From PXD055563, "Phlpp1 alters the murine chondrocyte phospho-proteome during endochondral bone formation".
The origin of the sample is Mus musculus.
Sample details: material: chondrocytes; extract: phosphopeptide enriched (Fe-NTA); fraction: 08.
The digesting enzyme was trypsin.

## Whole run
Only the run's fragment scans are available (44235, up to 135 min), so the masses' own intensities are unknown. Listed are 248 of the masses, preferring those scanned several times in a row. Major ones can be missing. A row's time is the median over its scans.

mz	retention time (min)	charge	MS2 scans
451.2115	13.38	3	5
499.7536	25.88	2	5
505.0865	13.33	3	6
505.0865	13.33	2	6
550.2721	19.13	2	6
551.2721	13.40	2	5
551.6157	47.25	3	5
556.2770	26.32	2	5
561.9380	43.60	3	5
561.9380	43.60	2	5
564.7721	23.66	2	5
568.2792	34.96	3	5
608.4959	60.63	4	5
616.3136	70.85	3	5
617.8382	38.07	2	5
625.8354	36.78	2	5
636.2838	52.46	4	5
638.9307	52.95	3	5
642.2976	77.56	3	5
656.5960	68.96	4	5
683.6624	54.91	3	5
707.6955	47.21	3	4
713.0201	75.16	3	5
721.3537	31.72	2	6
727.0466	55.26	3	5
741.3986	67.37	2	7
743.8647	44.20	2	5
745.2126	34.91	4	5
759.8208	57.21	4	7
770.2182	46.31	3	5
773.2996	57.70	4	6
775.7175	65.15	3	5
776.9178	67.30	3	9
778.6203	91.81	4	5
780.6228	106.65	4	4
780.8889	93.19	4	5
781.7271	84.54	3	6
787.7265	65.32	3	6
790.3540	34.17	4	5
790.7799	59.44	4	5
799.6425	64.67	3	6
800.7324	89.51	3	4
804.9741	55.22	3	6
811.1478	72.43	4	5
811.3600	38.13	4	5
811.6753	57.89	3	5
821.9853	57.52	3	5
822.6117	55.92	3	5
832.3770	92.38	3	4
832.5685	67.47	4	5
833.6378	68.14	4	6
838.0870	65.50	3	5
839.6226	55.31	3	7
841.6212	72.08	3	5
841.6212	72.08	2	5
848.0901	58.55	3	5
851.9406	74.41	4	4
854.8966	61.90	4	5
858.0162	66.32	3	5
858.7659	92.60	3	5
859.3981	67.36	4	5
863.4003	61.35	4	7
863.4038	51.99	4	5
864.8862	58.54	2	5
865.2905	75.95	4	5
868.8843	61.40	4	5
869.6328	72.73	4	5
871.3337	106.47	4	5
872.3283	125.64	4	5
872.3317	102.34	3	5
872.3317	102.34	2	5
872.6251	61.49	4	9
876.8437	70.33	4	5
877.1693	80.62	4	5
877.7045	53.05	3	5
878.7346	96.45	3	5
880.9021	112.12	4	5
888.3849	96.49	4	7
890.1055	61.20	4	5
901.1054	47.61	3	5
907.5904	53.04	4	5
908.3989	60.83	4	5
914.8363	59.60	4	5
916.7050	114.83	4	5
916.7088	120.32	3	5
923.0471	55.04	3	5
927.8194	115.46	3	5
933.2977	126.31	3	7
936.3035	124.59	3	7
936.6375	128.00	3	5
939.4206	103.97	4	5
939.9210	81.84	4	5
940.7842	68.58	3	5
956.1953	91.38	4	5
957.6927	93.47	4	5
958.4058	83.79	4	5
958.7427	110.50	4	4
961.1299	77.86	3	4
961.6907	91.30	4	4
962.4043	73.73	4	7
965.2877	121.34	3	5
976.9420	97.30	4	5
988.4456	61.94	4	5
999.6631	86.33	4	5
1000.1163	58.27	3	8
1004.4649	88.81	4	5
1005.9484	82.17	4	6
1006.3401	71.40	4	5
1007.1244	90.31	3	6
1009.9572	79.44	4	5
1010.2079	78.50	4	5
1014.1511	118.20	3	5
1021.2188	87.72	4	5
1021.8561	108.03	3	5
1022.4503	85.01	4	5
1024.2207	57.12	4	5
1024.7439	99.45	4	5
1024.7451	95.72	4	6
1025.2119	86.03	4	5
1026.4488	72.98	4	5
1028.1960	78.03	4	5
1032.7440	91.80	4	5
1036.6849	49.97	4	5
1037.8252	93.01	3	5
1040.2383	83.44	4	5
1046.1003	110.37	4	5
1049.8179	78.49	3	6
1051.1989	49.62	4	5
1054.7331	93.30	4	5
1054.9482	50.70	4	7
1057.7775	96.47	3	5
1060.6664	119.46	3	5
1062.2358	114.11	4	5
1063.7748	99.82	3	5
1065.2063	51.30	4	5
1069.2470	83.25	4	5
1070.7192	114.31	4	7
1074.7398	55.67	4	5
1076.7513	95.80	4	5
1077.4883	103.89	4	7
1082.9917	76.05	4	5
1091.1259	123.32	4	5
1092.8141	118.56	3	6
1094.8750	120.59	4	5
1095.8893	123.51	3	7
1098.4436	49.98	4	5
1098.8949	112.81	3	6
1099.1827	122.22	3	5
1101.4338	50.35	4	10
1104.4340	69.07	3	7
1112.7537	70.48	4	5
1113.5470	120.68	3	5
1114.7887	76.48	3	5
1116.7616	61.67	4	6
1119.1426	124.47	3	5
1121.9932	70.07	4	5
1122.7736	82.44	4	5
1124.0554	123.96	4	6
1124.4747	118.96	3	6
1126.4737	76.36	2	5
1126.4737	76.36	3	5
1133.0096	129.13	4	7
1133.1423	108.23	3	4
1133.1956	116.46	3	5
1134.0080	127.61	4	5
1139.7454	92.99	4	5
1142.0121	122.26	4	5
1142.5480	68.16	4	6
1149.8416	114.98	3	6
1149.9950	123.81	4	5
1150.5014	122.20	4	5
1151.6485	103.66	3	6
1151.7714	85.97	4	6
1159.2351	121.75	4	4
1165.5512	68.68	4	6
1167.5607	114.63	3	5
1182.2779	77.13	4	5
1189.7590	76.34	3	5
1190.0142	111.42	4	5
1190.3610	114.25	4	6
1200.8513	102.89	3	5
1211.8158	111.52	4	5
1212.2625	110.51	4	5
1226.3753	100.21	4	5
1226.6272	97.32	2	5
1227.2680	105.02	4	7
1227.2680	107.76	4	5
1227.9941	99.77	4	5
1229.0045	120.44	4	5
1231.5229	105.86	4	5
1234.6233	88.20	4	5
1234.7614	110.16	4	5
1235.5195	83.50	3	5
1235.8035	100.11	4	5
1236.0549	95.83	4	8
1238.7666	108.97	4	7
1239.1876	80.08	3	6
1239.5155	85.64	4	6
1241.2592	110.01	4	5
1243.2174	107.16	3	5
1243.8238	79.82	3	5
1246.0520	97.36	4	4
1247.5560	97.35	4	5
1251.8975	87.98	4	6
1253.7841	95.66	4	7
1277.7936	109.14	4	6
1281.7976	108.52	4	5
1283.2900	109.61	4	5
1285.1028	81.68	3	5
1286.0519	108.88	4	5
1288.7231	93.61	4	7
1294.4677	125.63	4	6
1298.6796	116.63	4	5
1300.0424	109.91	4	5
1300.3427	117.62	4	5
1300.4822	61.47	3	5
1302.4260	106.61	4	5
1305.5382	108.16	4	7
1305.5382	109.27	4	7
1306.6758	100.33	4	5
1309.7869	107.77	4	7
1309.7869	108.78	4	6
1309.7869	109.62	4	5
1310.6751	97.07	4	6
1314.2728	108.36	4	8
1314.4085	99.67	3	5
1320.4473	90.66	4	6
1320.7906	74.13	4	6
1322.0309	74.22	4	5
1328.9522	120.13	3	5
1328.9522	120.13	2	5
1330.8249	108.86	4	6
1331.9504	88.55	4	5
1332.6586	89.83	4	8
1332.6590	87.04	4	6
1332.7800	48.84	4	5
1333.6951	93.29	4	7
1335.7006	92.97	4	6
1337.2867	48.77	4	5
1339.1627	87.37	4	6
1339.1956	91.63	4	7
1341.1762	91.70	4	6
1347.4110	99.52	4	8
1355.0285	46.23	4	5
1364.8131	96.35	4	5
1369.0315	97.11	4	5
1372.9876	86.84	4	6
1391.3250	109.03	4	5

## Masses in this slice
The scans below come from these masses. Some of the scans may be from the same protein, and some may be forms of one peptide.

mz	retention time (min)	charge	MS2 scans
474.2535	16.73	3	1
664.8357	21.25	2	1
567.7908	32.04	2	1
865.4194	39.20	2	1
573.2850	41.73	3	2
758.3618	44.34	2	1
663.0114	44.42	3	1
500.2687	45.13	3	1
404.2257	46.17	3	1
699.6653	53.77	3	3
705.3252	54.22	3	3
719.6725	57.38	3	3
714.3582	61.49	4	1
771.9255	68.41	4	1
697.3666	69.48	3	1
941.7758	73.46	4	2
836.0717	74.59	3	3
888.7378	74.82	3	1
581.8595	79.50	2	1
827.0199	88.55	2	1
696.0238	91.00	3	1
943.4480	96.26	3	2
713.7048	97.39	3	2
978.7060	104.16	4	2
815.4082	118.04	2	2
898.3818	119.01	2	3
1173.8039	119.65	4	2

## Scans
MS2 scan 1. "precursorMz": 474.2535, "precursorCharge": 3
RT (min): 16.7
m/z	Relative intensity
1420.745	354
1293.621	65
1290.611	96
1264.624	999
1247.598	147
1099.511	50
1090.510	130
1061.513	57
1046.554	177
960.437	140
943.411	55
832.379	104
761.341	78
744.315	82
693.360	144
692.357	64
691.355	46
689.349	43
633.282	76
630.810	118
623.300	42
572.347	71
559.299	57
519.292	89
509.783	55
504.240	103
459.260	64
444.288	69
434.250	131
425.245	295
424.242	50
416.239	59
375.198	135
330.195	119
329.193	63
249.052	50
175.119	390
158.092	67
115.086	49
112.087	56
What each peak is:
mz,ion
175.119,y1 +R
375.198,y3 +AE
504.240,y4 +E
633.282,y5 +E
761.341,y6 +Q
832.379,y7 +A
960.437,y8 +Q
459.260,b5^2+
1046.554,b6 +E
559.299,b7^2+ +A
158.092,y1-17
744.315,y6-17
943.411,y8-17
572.347,b2-17
1420.745,parent
112.087,immonium R-17
Best candidate: [+304.2071]-RQAQEEAER
Est. probability: 99%

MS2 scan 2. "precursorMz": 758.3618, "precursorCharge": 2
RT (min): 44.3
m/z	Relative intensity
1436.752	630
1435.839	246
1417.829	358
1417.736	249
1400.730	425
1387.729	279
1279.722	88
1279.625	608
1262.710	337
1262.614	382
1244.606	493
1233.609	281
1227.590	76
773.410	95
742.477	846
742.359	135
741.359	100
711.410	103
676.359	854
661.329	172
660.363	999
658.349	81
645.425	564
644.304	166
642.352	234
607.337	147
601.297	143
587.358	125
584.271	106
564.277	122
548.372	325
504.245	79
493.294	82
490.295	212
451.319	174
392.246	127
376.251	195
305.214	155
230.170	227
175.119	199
What each peak is:
mz,ion
175.119,y1 +R
564.277,y4 +PYE
661.329,y5 +P
376.251,b1 +[+304.2071]-A
490.295,b2 +N
644.304,y5-17
741.359,y6-17
660.363,b4-98
305.214,intact tag
Best candidate: [+304.2071]-ANST[+79.9663]PPPYER
Est. probability: 60%
Not ruled out: [+304.2071]-ANS[+79.9663]TPPPYER (prob. 35%)
The peaks do not settle the modification site.

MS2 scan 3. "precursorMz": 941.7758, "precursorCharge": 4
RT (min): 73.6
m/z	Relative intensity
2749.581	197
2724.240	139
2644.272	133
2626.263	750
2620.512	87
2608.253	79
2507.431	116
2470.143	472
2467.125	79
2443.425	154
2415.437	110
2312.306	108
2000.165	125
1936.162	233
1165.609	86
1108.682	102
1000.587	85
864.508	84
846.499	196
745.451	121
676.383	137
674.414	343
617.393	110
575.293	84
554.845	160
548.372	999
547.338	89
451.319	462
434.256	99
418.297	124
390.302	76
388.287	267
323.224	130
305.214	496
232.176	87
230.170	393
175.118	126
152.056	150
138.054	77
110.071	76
What each peak is:
mz,ion
451.319,y1 +K[+304.2071]
548.372,y2 +P
434.256,b1 +[+304.2071]-E
547.338,b2 +L
676.383,b3 +E
1108.682,b4 +K[+304.2071]
554.845,b4^2+
2000.165,b9
1000.587,b9^2+
2312.306,b12 +PQS
2749.581,b16
617.393,y3-98
674.414,y4-98
745.451,y5-98
846.499,y6-98
1936.162,b9-64
305.214,intact tag
Best candidate: [+304.2071]-ELEK[+304.2071]PM[+15.9949]QSK[+304.2071]PQSPVIQATAGS[+79.9663]PK[+304.2071]
Est. probability: 99%

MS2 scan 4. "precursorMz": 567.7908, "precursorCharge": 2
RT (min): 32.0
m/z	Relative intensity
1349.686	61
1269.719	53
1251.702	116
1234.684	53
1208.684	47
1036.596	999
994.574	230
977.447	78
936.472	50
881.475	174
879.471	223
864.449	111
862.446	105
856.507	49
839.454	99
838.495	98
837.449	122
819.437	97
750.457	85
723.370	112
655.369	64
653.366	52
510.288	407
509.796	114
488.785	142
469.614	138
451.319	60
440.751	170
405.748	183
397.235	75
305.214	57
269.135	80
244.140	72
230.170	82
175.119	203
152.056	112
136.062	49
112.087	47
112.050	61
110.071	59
What each peak is:
mz,ion
175.119,y1 +R
397.235,b5^2+
244.140,y2-98
112.087,immonium R-17
305.214,intact tag
Best candidate: [+304.2071]-AGGFRS[+79.9663]R
Est. probability: 55%

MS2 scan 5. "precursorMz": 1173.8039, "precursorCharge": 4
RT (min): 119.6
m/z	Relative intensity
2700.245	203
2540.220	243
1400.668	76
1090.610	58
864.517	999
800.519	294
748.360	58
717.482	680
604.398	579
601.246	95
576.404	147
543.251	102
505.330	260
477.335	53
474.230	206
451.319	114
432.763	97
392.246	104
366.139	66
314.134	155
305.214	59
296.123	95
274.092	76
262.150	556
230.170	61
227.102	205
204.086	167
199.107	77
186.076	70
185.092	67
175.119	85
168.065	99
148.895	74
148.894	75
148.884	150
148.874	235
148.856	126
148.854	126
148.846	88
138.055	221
What each peak is:
mz,ion
175.119,y1 +R
262.150,y2 +S
474.230,y4 +PD
392.246,b1 +[+304.2071]-S
505.330,b2 +L
604.398,b3 +V
717.482,b4 +L
864.517,b5 +M[+15.9949]
1090.610,b7 +PE
543.251,y5-98
748.360,y13-98^2+
2540.220,y22-98
2700.245,y23-98
800.519,b5-64
477.335,a2
576.404,a3
199.107,int(PE-28)
227.102,int(PE)
296.123,int(PES-18)
314.134,int(PES)
601.246,int(PESSAE)
305.214,intact tag
Best candidate: [+304.2071]-SLVLM[+15.9949]PESSAEETTVC[+57.0215]PETQLSFLEPLDLNREDS[+79.9663]PDSR
Est. probability: 90%

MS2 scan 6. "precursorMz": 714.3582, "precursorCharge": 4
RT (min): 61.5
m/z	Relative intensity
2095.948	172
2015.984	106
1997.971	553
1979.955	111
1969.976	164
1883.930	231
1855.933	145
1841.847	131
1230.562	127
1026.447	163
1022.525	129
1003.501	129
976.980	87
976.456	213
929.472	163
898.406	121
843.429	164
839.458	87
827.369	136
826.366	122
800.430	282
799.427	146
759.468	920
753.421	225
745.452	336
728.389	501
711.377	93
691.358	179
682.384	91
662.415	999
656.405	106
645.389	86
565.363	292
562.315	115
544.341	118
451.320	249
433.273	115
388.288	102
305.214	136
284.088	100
What each peak is:
mz,ion
451.320,y1 +K[+304.2071]
565.363,y2 +N
662.415,y3 +P
759.468,y4 +P
433.273,b1 +[+304.2071]-Q
562.315,b2 +E
691.358,b3 +E
2095.948,b15
645.389,y3-17
976.456,b6-98
1883.930,b14-98
1997.971,b15-98
305.214,intact tag
Best candidate: [+304.2071]-QEESES[+79.9663]PVDRPLTENPPNK[+304.2071]
Est. probability: 70%
Not ruled out: [+304.2071]-QEES[+79.9663]ESPVDRPLTENPPNK[+304.2071] (prob. 25%)
The peaks do not settle the modification site.

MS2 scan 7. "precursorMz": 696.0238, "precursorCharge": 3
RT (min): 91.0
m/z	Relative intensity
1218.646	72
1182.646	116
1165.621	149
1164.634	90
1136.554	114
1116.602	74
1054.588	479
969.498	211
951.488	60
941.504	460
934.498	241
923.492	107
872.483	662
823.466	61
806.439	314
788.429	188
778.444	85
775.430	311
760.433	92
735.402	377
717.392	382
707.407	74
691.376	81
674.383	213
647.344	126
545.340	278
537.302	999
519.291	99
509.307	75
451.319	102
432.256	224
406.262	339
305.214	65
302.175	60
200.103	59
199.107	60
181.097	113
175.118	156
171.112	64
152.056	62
What each peak is:
mz,ion
175.118,y1 +R
432.256,y4 +SAV
545.340,y5 +I
674.383,y6 +E
775.430,y7 +T
872.483,y8 +P
406.262,b1 +[+304.2071]-T
537.302,b2 +M
735.402,b4 +PT
806.439,b5 +A
934.498,b6 +Q
941.504,y9-98
1054.588,y10-98
1182.646,y11-98
519.291,b2-18
717.392,b4-18
788.429,b5-18
1116.602,b8-98
509.307,a2
707.407,a4
778.444,a5
171.112,int(AV)
181.097,int(PT-18)
199.107,int(PT)
200.103,int(AQ)
305.214,intact tag
Best candidate: [+304.2071]-TMPTAQLS[+79.9663]PTEISAVR
Est. probability: 99%

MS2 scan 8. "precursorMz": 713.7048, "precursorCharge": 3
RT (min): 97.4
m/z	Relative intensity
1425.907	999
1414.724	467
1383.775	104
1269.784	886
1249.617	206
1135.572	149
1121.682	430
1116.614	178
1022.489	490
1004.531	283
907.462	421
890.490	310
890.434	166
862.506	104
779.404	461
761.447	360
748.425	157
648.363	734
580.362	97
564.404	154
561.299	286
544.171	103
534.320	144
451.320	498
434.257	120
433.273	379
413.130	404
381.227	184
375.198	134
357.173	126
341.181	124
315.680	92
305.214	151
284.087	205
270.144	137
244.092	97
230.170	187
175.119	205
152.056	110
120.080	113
What each peak is:
mz,ion
175.119,y1 +R
375.198,y3 +AE
561.299,y5 +SV
779.404,y7 +AF
907.462,y8 +Q
1022.489,y9 +D
1135.572,y10 +L
1249.617,y11 +N
433.273,b1 +[+304.2071]-Q
534.320,b2 +T
648.363,b3 +N
761.447,b4 +L
890.490,b5 +E
1004.531,b6 +N
890.434,y8-17
1414.724,b10-17
244.092,int(EN)
120.080,immonium F
305.214,intact tag
Best candidate: [+304.2071]-QTNLENLDQAFSVAER
Est. probability: 99%

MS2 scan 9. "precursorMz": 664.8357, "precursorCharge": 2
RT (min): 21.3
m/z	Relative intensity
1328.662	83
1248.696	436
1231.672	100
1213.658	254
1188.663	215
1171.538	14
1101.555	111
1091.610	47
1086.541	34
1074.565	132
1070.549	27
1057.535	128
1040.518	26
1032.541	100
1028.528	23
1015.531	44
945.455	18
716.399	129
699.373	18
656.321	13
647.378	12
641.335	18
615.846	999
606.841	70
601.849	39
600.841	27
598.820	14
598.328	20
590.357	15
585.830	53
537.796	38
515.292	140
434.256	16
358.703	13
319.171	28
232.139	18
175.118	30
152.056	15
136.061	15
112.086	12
What each peak is:
mz,ion
175.118,y1 +R
232.139,y2 +G
319.171,y3 +S
515.292,y5 +PV
434.256,b1 +[+304.2071]-E
590.357,b2 +R
647.378,b3 +G
641.335,y7-98
716.399,b4-98
358.703,b4-98^2+
615.846,parent-98^2+
656.321,parent-17^2+
1328.662,parent
112.086,immonium R-17
Best candidate: [+304.2071]-ERGS[+79.9663]PVSGR
Est. probability: 99%

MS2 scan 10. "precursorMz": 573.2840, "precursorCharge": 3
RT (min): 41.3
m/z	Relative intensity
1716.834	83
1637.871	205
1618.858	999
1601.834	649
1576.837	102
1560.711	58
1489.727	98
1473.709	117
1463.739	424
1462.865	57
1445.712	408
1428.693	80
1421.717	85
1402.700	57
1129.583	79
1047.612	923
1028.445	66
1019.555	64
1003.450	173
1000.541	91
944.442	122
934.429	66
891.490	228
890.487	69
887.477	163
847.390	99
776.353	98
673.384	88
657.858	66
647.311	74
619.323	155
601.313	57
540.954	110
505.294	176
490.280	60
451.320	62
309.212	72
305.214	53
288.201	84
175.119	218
What each peak is:
mz,ion
175.119,y1 +R
490.280,y4 +LAM
619.323,y5 +E
934.429,y8 +AED
309.212,b2^2+ +[+304.2071]-RR
601.313,y5-18
1003.450,y9-98
657.858,b9-98^2+
305.214,intact tag
Best candidate: [+304.2071]-RRS[+79.9663]AEDELAMR
Est. probability: 90%

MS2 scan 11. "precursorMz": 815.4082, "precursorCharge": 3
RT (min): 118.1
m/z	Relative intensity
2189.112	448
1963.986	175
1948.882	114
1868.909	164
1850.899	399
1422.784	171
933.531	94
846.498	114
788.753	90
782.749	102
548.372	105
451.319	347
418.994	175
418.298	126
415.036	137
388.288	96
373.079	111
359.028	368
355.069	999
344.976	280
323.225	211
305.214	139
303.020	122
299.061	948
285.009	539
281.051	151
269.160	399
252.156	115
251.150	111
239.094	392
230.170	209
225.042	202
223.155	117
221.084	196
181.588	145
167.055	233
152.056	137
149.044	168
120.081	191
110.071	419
What each peak is: -
Best candidate: unassigned

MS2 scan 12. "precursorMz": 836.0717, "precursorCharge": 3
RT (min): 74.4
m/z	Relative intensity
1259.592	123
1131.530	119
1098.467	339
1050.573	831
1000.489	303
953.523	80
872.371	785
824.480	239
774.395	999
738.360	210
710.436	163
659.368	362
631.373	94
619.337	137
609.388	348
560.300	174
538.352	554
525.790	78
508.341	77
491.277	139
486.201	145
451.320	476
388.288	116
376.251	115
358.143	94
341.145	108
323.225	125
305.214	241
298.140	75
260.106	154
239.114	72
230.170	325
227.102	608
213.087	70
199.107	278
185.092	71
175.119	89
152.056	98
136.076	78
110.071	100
What each peak is:
mz,ion
451.320,y1 +K[+304.2071]
538.352,y2 +S
609.388,y3 +A
710.436,y4 +T
824.480,y5 +N
953.523,y6 +E
1050.573,y7 +P
525.790,y7^2+
376.251,b1 +[+304.2071]-A
491.277,b2 +D
872.371,b5 +S[+79.9663]VD
1098.467,b7 +PE
560.300,b3-98
659.368,b4-98
774.395,b5-98
1000.489,b7-98
1131.530,b8-98
1259.592,b9-98
185.092,int(DP-28)
199.107,int(PE-28)
213.087,int(DP)
227.102,int(PE)
260.106,int(MQ)
341.145,int(PEN)
358.143,int(PEM)
486.201,int(PEMQ)
305.214,intact tag
Best candidate: [+304.2071]-ADS[+79.9663]VDPEMQVPENTASK[+304.2071]
Est. probability: 99%

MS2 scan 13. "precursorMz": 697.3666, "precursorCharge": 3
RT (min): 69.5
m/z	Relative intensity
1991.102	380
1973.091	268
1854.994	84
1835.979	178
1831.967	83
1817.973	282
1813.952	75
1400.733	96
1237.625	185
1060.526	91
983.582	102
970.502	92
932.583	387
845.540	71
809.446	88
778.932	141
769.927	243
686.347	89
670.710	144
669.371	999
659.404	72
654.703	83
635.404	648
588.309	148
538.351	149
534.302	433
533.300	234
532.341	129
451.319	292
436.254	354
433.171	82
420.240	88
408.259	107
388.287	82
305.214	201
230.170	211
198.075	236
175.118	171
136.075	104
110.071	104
What each peak is:
mz,ion
175.118,y1 +R
932.583,y5
436.254,b1 +[+304.2071]-M
533.300,b2 +P
778.932,y11-98^2+
1060.526,b7-98
1817.973,b11-98
408.259,a1
659.404,int(PEK[+304.2071])
305.214,intact tag
Best candidate: [+304.2071]-MPIEESS[+79.9663]PEK[+304.2071]VR
Est. probability: 70%
Not ruled out: [+304.2071]-MPIEES[+79.9663]SPEK[+304.2071]VR (prob. 15%)
The peaks do not settle the modification site.

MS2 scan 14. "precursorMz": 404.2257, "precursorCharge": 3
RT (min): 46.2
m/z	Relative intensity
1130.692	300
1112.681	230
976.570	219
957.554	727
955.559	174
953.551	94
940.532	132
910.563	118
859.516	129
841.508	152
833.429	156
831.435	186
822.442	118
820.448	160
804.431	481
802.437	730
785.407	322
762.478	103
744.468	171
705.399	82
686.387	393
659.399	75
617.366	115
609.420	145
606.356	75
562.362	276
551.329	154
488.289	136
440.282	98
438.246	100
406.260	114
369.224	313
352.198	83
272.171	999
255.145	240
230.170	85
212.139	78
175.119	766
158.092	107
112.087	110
What each peak is:
mz,ion
175.119,y1 +R
272.171,y2 +P
369.224,y3 +P
406.260,b1 +[+304.2071]-T
562.362,b2 +R
158.092,y1-17
255.145,y2-17
352.198,y3-17
438.246,y4-98
551.329,y5-98
744.468,b4-98
112.087,immonium R-17
Best candidate: [+304.2071]-TRLS[+79.9663]PPR
Est. probability: 98%

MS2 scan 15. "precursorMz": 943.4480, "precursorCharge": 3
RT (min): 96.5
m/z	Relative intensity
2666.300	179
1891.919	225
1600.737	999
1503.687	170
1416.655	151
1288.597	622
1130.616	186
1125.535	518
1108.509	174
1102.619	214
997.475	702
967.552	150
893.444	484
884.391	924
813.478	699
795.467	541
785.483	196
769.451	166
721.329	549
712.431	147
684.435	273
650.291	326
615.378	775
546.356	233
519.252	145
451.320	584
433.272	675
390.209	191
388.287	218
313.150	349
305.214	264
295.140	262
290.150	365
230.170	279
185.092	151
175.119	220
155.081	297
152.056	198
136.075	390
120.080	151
What each peak is:
mz,ion
175.119,y1 +R
390.209,y3 +NT
519.252,y4 +E
650.291,y5 +M
721.329,y6 +A
884.391,y7 +Y
997.475,y8 +L
1125.535,y9 +Q
1288.597,y10 +Y
1416.655,y11 +Q
1503.687,y12 +S
1600.737,y13 +P
433.272,b1 +[+304.2071]-Q
546.356,b2 +L
1108.509,y9-17
615.378,b3-98
712.431,b4-98
813.478,b5-98
893.444,b5-18
967.552,b7-98
1130.616,b8-98
155.081,int(PG)
185.092,int(PS)
295.140,int(PSQ-18)
313.150,int(PSQ)
136.075,immonium Y
305.214,intact tag
Best candidate: [+304.2071]-QLS[+79.9663]PTPGYPSQYQLYAMENTR
Est. probability: 99%

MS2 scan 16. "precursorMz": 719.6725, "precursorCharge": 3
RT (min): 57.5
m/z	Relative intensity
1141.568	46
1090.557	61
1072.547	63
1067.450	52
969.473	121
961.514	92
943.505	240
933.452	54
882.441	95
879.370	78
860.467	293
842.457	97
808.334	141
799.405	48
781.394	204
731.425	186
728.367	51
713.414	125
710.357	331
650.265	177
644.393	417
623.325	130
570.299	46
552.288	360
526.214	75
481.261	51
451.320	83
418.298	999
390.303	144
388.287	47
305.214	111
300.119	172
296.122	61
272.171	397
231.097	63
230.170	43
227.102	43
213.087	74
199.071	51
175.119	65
What each peak is:
mz,ion
175.119,y1 +R
272.171,y2 +P
650.265,y5 +PNS[+79.9663]
808.334,y7 +SA
879.370,y8 +A
1067.450,y10 +ST
418.298,b1 +[+304.2071]-I
644.393,b3 +PE
731.425,b4 +S
860.467,b5 +E
961.514,b6 +T
1090.557,b7 +E
552.288,y5-98
623.325,y6-98
710.357,y7-98
781.394,y8-98
882.441,y9-98
969.473,y10-98
713.414,b4-18
842.457,b5-18
943.505,b6-18
1072.547,b7-18
390.303,a1
213.087,int(ET-18)
227.102,int(PE)
231.097,int(ET)
305.214,intact tag
Best candidate: [+304.2071]-IPESETESTASAPNS[+79.9663]PR
Est. probability: 99%

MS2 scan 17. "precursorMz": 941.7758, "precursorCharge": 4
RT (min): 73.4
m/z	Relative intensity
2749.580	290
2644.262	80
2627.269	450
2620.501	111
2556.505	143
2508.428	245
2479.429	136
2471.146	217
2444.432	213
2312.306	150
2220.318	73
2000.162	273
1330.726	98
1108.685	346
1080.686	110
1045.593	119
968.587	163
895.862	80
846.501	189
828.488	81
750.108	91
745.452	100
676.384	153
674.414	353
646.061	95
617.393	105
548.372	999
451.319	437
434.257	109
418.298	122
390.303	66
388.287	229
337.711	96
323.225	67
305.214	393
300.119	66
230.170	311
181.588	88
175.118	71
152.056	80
The same precursor as scan 3 and at about the same time. Recurring here: that scan's b1, b3, b4, b9, b12, b16, y1 and y2.
What each peak is:
mz,ion
451.319,y1 +K[+304.2071]
548.372,y2 +P
434.257,b1 +[+304.2071]-E
676.384,b3 +LE
1108.685,b4 +K[+304.2071]
2000.162,b9
2312.306,b12 +PQS
2508.428,b14 +PV
2749.580,b16 +IQ
617.393,y3-98
674.414,y4-98
337.711,y4-98^2+
745.452,y5-98
846.501,y6-98
1045.593,y8-98
2444.432,b14-64
1080.686,a4
305.214,intact tag
Best candidate: [+304.2071]-ELEK[+304.2071]PM[+15.9949]QSK[+304.2071]PQSPVIQATAGS[+79.9663]PK[+304.2071]
Est. probability: 99%

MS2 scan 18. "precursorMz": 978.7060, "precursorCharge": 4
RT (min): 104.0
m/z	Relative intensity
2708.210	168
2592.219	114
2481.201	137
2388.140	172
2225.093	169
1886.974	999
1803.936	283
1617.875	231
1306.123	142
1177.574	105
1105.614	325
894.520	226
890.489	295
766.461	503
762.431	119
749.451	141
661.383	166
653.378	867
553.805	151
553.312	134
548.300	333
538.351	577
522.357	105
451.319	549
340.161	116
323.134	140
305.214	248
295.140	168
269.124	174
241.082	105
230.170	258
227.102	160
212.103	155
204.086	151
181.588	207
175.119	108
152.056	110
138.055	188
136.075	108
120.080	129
What each peak is:
mz,ion
451.319,y1 +K[+304.2071]
538.351,y2 +S
653.378,y3 +D
766.461,y4 +L
894.520,y6 +GA
1105.614,y8 +PN
553.312,y8^2+
548.300,b2 +[+304.2071]-QD
661.383,b3 +I
762.431,b4 +T
890.489,b5 +Q
1617.875,b11
1803.936,b13 +AD
1886.974,b14-98
212.103,int(PN)
227.102,int(EP)
269.124,int(PNG)
340.161,int(PNGA)
305.214,intact tag
Best candidate: [+304.2071]-QDITQLEESIRADT[+79.9663]PS[+79.9663]GDEQEPNGALDSK[+304.2071]
Est. probability: 90%

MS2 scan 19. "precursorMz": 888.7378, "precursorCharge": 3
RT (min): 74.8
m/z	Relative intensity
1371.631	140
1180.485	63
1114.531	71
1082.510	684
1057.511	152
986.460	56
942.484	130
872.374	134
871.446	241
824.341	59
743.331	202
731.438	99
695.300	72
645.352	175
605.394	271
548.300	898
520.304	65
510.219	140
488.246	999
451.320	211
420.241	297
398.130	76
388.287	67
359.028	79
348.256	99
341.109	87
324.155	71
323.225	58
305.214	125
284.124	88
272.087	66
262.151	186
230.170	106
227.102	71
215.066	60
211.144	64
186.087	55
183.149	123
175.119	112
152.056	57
What each peak is:
mz,ion
175.119,y1 +R
262.151,y2 +S
488.246,y4 +PE
1180.485,y10
420.241,b1 +[+304.2071]-D
548.300,b2 +Q
645.352,b3 +P
871.446,b5 +PE
942.484,b6 +A
1057.511,b7 +D
1114.531,b8 +G
1371.631,b10 +QE
743.331,y7-98
872.374,y8-98
1082.510,y10-98
520.304,a2
183.149,int(LP-28)
186.087,int(GQ)
211.144,int(LP)
227.102,int(PE)
324.155,int(PPE)
510.219,int(PPEAD)
305.214,intact tag
Best candidate: [+304.2071]-DQPPEADGQELPLEAS[+79.9663]DPESR
Est. probability: 99%

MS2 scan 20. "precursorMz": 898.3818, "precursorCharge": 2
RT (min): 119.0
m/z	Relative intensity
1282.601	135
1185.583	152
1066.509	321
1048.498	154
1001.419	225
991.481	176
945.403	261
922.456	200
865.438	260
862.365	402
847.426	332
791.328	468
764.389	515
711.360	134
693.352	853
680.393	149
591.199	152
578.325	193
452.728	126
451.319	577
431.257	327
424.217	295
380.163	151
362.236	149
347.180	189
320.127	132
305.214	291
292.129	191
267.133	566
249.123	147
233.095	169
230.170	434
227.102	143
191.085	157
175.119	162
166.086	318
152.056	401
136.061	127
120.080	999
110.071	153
What each peak is:
mz,ion
166.086,y1 +F
267.133,y2 +T
362.236,b1 +[+304.2071]-G
791.328,b4 +S[+79.9663]FD
862.365,b5 +A
249.123,y2-18
380.163,y3-18
431.257,b2-98
578.325,b3-98
693.352,b4-98
764.389,b5-98
865.438,b6-98
945.403,b6-18
922.456,b7-98
1066.509,b9-98
233.095,int(MT)
292.129,int(SGF)
320.127,int(SMT)
120.080,immonium F
305.214,intact tag
Best candidate: [+304.2071]-GS[+79.9663]FDATGSGFSMTF
Est. probability: 99%

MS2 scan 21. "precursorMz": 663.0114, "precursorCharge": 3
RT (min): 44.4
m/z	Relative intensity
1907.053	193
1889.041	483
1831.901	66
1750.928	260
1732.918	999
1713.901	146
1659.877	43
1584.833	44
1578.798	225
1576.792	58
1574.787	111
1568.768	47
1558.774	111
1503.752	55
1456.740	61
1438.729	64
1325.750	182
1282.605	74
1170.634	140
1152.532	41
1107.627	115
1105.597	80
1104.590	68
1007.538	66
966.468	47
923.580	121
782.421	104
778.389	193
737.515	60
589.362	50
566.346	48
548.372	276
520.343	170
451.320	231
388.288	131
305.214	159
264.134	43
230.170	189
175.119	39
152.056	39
What each peak is:
mz,ion
451.320,y1 +K[+304.2071]
566.346,y2 +D
782.421,y4 +SE
737.515,b1 +[+304.2071]-K[+304.2071]
923.580,b3 +AD
966.468,y6-98
1152.532,y8-98
1107.627,b5-98
1438.729,b8-98
305.214,intact tag
Best candidate: [+304.2071]-K[+304.2071]ADS[+79.9663]DSEDK[+304.2071]
Est. probability: 85%

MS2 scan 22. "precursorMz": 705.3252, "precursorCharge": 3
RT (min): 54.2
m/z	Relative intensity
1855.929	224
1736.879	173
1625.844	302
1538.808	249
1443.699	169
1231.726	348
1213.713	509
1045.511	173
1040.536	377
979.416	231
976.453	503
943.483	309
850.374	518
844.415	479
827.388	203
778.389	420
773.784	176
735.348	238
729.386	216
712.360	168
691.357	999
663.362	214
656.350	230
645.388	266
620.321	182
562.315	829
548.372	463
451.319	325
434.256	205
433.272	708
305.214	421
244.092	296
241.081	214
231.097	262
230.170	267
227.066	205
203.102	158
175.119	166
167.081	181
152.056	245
What each peak is:
mz,ion
729.386,y6
844.415,y7 +D
943.483,y8 +V
1040.536,y9 +P
433.272,b1 +[+304.2071]-Q
562.315,b2 +E
691.357,b3 +E
778.389,b4 +S
244.092,y2-18
712.360,y6-17
827.388,y7-17
976.453,b6-98
1443.699,b10-98
663.362,a3
203.102,int(TE-28)
231.097,int(TE)
305.214,intact tag
Best candidate: [+304.2071]-QEESES[+79.9663]PVDRPLTEN
Est. probability: 98%

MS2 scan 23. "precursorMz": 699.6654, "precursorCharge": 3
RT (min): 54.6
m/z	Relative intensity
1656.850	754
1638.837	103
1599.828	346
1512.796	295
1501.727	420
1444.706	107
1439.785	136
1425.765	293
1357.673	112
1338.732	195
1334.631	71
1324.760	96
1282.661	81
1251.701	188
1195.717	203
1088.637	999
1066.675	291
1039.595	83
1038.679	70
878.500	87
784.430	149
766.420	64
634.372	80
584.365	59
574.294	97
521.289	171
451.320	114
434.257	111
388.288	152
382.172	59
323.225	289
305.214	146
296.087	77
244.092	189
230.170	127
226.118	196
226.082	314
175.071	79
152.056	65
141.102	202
What each peak is:
mz,ion
574.294,y6
784.430,y8 +PI
766.420,y8-18
1334.631,y14-18
305.214,intact tag
Best candidate: [+304.2071]-S[+79.9663]SSVGSSSSYPISSAGPR
Est. probability: 10%
Not ruled out: [+304.2071]-SS[+79.9663]SVGSSSSYPISSAGPR (prob. 10%); [+304.2071]-SSSVGS[+79.9663]SSSYPISSAGPR (prob. 10%); [+304.2071]-SSS[+79.9663]VGSSSSYPISSAGPR (prob. 10%)
The peaks do not settle the modification site.

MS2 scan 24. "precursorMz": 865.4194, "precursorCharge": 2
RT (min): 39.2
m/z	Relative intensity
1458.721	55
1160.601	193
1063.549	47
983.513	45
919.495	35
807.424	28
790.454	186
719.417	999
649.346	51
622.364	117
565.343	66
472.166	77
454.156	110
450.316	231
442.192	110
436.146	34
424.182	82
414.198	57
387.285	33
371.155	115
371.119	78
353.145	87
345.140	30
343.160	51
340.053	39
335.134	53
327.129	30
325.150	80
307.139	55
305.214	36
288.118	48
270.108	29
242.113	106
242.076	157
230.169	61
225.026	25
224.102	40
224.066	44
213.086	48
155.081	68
What each peak is:
mz,ion
983.513,y6
622.364,y3-17
649.346,b4-98
305.214,intact tag
Best candidate: [+304.2071]-SSTS[+79.9663]PC[+57.0215]STSK[+304.2071]
Est. probability: 35%
Not ruled out: [+304.2071]-S[+79.9663]STSPC[+57.0215]STSK[+304.2071] (prob. 10%); [+304.2071]-SST[+79.9663]SPC[+57.0215]STSK[+304.2071] (prob. 5%); [+304.2071]-SS[+79.9663]TSPC[+57.0215]STSK[+304.2071] (prob. 5%)
The peaks do not settle the modification site.

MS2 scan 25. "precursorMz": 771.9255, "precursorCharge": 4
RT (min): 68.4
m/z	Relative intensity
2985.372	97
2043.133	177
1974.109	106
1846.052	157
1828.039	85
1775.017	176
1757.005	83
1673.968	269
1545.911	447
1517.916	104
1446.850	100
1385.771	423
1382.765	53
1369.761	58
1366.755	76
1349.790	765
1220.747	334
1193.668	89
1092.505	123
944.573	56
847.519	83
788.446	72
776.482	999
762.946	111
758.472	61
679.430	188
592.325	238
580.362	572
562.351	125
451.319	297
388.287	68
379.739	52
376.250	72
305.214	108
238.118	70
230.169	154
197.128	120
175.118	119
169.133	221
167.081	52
What each peak is:
mz,ion
451.319,y1 +K[+304.2071]
580.362,y2 +E
679.430,y3 +V
776.482,y4 +P
847.519,y5 +A
944.573,y6 +P
376.250,b1 +[+304.2071]-A
592.325,b3 +SE
788.446,b5 +PV
1220.747,b6 +K[+304.2071]
1349.790,b7 +E
1446.850,b8 +P
1545.911,b9 +V
1673.968,b10 +Q
1775.017,b11 +T
1846.052,b12 +A
1974.109,b13 +Q
562.351,y2-18
758.472,y4-18
379.739,y4-18^2+
1757.005,b11-18
1828.039,b12-18
2043.133,b14-98
1517.916,a9
169.133,int(PV-28)
197.128,int(PV)
305.214,intact tag
Best candidate: [+304.2071]-ASEPVK[+304.2071]EPVQTAQS[+79.9663]PAPVEK[+304.2071]
Est. probability: 99%

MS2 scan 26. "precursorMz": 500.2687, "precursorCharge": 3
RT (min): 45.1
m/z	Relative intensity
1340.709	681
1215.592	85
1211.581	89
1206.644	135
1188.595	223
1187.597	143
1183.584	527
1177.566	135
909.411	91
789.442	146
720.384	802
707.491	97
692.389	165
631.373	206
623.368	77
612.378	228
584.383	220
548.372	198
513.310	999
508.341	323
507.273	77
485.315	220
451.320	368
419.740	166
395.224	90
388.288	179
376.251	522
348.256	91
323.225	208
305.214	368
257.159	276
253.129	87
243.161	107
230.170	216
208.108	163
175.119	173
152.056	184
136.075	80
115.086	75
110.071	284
What each peak is:
mz,ion
451.320,y1 +K[+304.2071]
508.341,y2 +G
623.368,y3 +D
376.251,b1 +[+304.2071]-A
513.310,b2 +H
257.159,b2^2+
612.378,b3 +V
692.389,y4-98
789.442,y5-98
395.224,y5-98^2+
348.256,a1
485.315,a2
584.383,a3
110.071,immonium H
305.214,intact tag
Best candidate: [+304.2071]-AHVPS[+79.9663]DGK[+304.2071]
Est. probability: 99%

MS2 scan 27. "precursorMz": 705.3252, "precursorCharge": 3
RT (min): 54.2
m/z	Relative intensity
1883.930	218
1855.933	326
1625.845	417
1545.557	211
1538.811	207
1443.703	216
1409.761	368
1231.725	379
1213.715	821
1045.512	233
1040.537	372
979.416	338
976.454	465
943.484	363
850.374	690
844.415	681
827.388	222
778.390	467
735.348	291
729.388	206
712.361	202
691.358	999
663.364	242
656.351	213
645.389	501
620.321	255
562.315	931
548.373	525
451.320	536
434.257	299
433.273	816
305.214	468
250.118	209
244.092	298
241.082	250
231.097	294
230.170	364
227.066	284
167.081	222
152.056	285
The same precursor as scan 22 and at about the same time. Shared peaks include scan 22's b1, b2, b3, b4, y6, y7, y8 and y9.
What each peak is:
mz,ion
729.388,y6
844.415,y7 +D
943.484,y8 +V
1040.537,y9 +P
433.273,b1 +[+304.2071]-Q
562.315,b2 +E
691.358,b3 +E
778.390,b4 +S
244.092,y2-18
712.361,y6-17
827.388,y7-17
976.454,b6-98
1443.703,b10-98
1883.930,b14-98
663.364,a3
231.097,int(TE)
305.214,intact tag
Best candidate: [+304.2071]-QEESES[+79.9663]PVDRPLTEN
Est. probability: 98%

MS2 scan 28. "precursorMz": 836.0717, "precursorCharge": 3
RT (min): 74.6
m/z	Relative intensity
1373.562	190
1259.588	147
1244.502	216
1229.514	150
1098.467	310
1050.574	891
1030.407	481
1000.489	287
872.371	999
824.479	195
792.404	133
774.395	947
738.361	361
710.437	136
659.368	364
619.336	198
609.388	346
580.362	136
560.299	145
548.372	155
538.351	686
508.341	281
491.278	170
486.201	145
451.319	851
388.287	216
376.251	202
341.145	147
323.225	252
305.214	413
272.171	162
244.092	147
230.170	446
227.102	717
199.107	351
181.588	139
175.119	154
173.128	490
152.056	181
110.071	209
The same precursor as scan 12 and at about the same time. Recurring here: that scan's b5, b7, y1, y2, y3, y4, y5 and y7.
What each peak is:
mz,ion
451.319,y1 +K[+304.2071]
538.351,y2 +S
609.388,y3 +A
710.437,y4 +T
824.479,y5 +N
1050.574,y7 +PE
376.251,b1 +[+304.2071]-A
491.278,b2 +D
872.371,b5 +S[+79.9663]VD
1098.467,b7 +PE
1229.514,b8 +M
560.299,b3-98
659.368,b4-98
774.395,b5-98
1000.489,b7-98
1259.588,b9-98
199.107,int(PE-28)
227.102,int(PE)
244.092,int(EN)
341.145,int(PEN)
486.201,int(PEMQ)
305.214,intact tag
Best candidate: [+304.2071]-ADS[+79.9663]VDPEMQVPENTASK[+304.2071]
Est. probability: 99%

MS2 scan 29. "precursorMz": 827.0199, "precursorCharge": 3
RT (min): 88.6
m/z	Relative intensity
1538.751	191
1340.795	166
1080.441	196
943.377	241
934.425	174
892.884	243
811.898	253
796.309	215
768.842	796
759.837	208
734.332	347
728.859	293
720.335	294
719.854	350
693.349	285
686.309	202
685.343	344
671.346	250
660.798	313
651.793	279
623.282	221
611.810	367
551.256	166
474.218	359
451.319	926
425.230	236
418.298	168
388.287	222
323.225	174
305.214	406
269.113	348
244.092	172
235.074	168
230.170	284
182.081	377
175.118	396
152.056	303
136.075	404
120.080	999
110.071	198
What each peak is:
mz,ion
182.081,y1 +Y
269.113,y2 +S
474.218,b5^2+
660.798,b10^2+
734.332,b11^2+ +F
425.230,b5-98^2+
551.256,b7-18^2+
623.282,b9-18^2+
611.810,b10-98^2+
651.793,b10-18^2+
728.859,b12-98^2+
768.842,b12-18^2+
892.884,b14-18^2+
235.074,int(SM[+15.9949])
120.080,immonium F
136.075,immonium Y
305.214,intact tag
Best candidate: [+304.2071]-RGS[+79.9663]FDATGSGFSM[+15.9949]TFSSSSY
Est. probability: 60%
Not ruled out: [+304.2071]-RGSFDATGS[+79.9663]GFSM[+15.9949]TFSSSSY (prob. 20%); [+304.2071]-RGSFDAT[+79.9663]GSGFSM[+15.9949]TFSSSSY (prob. 10%)
The peaks do not settle the modification site.

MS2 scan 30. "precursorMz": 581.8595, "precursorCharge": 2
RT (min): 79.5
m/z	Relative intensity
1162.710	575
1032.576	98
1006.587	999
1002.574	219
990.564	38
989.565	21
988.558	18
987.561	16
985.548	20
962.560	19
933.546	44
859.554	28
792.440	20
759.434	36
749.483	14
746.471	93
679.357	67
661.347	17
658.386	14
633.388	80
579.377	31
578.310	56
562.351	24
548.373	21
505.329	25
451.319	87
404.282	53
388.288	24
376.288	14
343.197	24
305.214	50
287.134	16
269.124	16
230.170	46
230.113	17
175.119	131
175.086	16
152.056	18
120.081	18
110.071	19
What each peak is:
mz,ion
175.119,y1 +R
658.386,y5
759.434,y6 +T
404.282,b1 +[+304.2071]-V
505.329,b2 +T
633.388,b3 +Q
746.471,b4 +L
859.554,b5 +L
287.134,y2-17
376.288,a1
1162.710,parent
305.214,intact tag
Best candidate: [+304.2071]-VTQLLER
Est. probability: 99%

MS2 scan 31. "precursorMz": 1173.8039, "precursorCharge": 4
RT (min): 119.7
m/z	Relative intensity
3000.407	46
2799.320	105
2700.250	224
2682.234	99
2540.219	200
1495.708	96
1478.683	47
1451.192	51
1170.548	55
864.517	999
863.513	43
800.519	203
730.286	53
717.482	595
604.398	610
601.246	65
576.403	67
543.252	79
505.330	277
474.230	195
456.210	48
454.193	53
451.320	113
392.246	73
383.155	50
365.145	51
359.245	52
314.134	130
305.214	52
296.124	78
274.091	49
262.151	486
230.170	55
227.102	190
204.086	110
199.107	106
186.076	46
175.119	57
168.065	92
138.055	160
Same precursor as scan 5 and at about the same time. Shared peaks include that scan's b1, b2, b3, b4, b5, y1, y2 and y4.
What each peak is:
mz,ion
175.119,y1 +R
262.151,y2 +S
474.230,y4 +PD
392.246,b1 +[+304.2071]-S
505.330,b2 +L
604.398,b3 +V
717.482,b4 +L
864.517,b5 +M[+15.9949]
543.252,y5-98
1170.548,y10-98
1495.708,y13-98
2540.219,y22-98
2700.250,y23-98
2799.320,y24-98
800.519,b5-64
576.403,a3
199.107,int(PE-28)
227.102,int(PE)
296.124,int(PES-18)
314.134,int(PES)
456.210,int(PETQ)
601.246,int(PESSAE)
305.214,intact tag
Best candidate: [+304.2071]-SLVLM[+15.9949]PESSAEETTVC[+57.0215]PETQLSFLEPLDLNREDS[+79.9663]PDSR
Est. probability: 90%

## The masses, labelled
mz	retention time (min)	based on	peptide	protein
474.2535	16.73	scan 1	[+304.2071]-RQAQEEAER	Plec
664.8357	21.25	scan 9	[+304.2071]-ERGS[+79.9663]PVSGR	Arfgef2
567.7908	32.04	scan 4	[+304.2071]-AGGFRS[+79.9663]R (uncertain)	Plec, if the peptide is right
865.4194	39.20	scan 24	[+304.2071]-SSTS[+79.9663]PC[+57.0215]STSK[+304.2071] (only a guess)	Ncor1, if the peptide is right
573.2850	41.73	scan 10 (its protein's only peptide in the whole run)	[+304.2071]-RRS[+79.9663]AEDELAMR	Exosc2 (rests on one peptide)
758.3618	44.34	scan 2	[+304.2071]-ANST[+79.9663]PPPYER (site uncertain)	Rbm14
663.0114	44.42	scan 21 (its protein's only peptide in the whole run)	[+304.2071]-K[+304.2071]ADS[+79.9663]DSEDK[+304.2071]	Cbx1 (rests on one peptide)
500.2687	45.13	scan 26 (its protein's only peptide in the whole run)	[+304.2071]-AHVPS[+79.9663]DGK[+304.2071]	Abcc4 (rests on one peptide)
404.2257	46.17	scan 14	[+304.2071]-TRLS[+79.9663]PPR	Rbm14
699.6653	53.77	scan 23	[+304.2071]-S[+79.9663]SSVGSSSSYPISSAGPR (only a guess)	Plec, if the peptide is right
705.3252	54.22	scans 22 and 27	[+304.2071]-QEESES[+79.9663]PVDRPLTEN	Srpk1
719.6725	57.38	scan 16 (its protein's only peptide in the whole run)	[+304.2071]-IPESETESTASAPNS[+79.9663]PR	Sos1 (rests on one peptide)
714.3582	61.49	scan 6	[+304.2071]-QEESES[+79.9663]PVDRPLTENPPNK[+304.2071] (site uncertain)	Srpk1
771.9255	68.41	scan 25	[+304.2071]-ASEPVK[+304.2071]EPVQTAQS[+79.9663]PAPVEK[+304.2071]	Scaf8
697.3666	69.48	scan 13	[+304.2071]-MPIEESS[+79.9663]PEK[+304.2071]VR (site uncertain)	Ncor1
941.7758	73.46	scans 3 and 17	[+304.2071]-ELEK[+304.2071]PM[+15.9949]QSK[+304.2071]PQSPVIQATAGS[+79.9663]PK[+304.2071]	Arfgef2
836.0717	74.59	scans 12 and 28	[+304.2071]-ADS[+79.9663]VDPEMQVPENTASK[+304.2071]	Ncor1
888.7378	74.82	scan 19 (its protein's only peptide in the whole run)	[+304.2071]-DQPPEADGQELPLEAS[+79.9663]DPESR	Camkk2 (rests on one peptide)
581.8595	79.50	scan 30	[+304.2071]-VTQLLER	Plec (or a close relative)
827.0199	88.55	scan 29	[+304.2071]-RGS[+79.9663]FDATGSGFSM[+15.9949]TFSSSSY (site uncertain)	Plec
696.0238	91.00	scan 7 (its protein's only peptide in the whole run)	[+304.2071]-TMPTAQLS[+79.9663]PTEISAVR	Nol4l (rests on one peptide)
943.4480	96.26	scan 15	[+304.2071]-QLS[+79.9663]PTPGYPSQYQLYAMENTR	Ncor1
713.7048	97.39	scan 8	[+304.2071]-QTNLENLDQAFSVAER	Plec
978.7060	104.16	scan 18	[+304.2071]-QDITQLEESIRADT[+79.9663]PS[+79.9663]GDEQEPNGALDSK[+304.2071]	Srpk1
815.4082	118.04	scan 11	unlabelled	-
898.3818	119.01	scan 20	[+304.2071]-GS[+79.9663]FDATGSGFSMTF	Plec
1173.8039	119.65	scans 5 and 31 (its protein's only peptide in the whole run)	[+304.2071]-SLVLM[+15.9949]PESSAEETTVC[+57.0215]PETQLSFLEPLDLNREDS[+79.9663]PDSR	Uimc1 (rests on one peptide)

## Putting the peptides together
- Scans 1, 8, 20, 29 and 30: 5 peptides of Plectin (Plec, Q9QXS1). These scans cover residues 361-376, 1326-1332, 1635-1643 and 4647-4666 of its 4691 residues. 1 of the peptides could also come from a close relative. Scans 4 and 23 may belong here too.
- Scans 2 and 14: 2 peptides of RNA-binding protein 14 (Rbm14, Q8C2Q3). These scans cover residues 569-585 of its 669 residues.
- Scans 3, 9 and 17: 2 peptides of Brefeldin A-inhibited guanine nucleotide-exchange protein 2 (Arfgef2, A2A5R2). These scans cover residues 207-229 and 273-281 of its 1792 residues.
- Scans 6, 18, 22 and 27: 3 peptides of SRSF protein kinase 1 (Srpk1, O70551). These scans cover residues 306-324 and 435-463 of its 648 residues.
- Scans 12, 13, 15 and 28: 3 peptides of Nuclear receptor corepressor 1 (Ncor1, Q60974). These scans cover residues 834-850, 1201-1212 and 1596-1616 of its 2453 residues. Scan 24 may belong here too.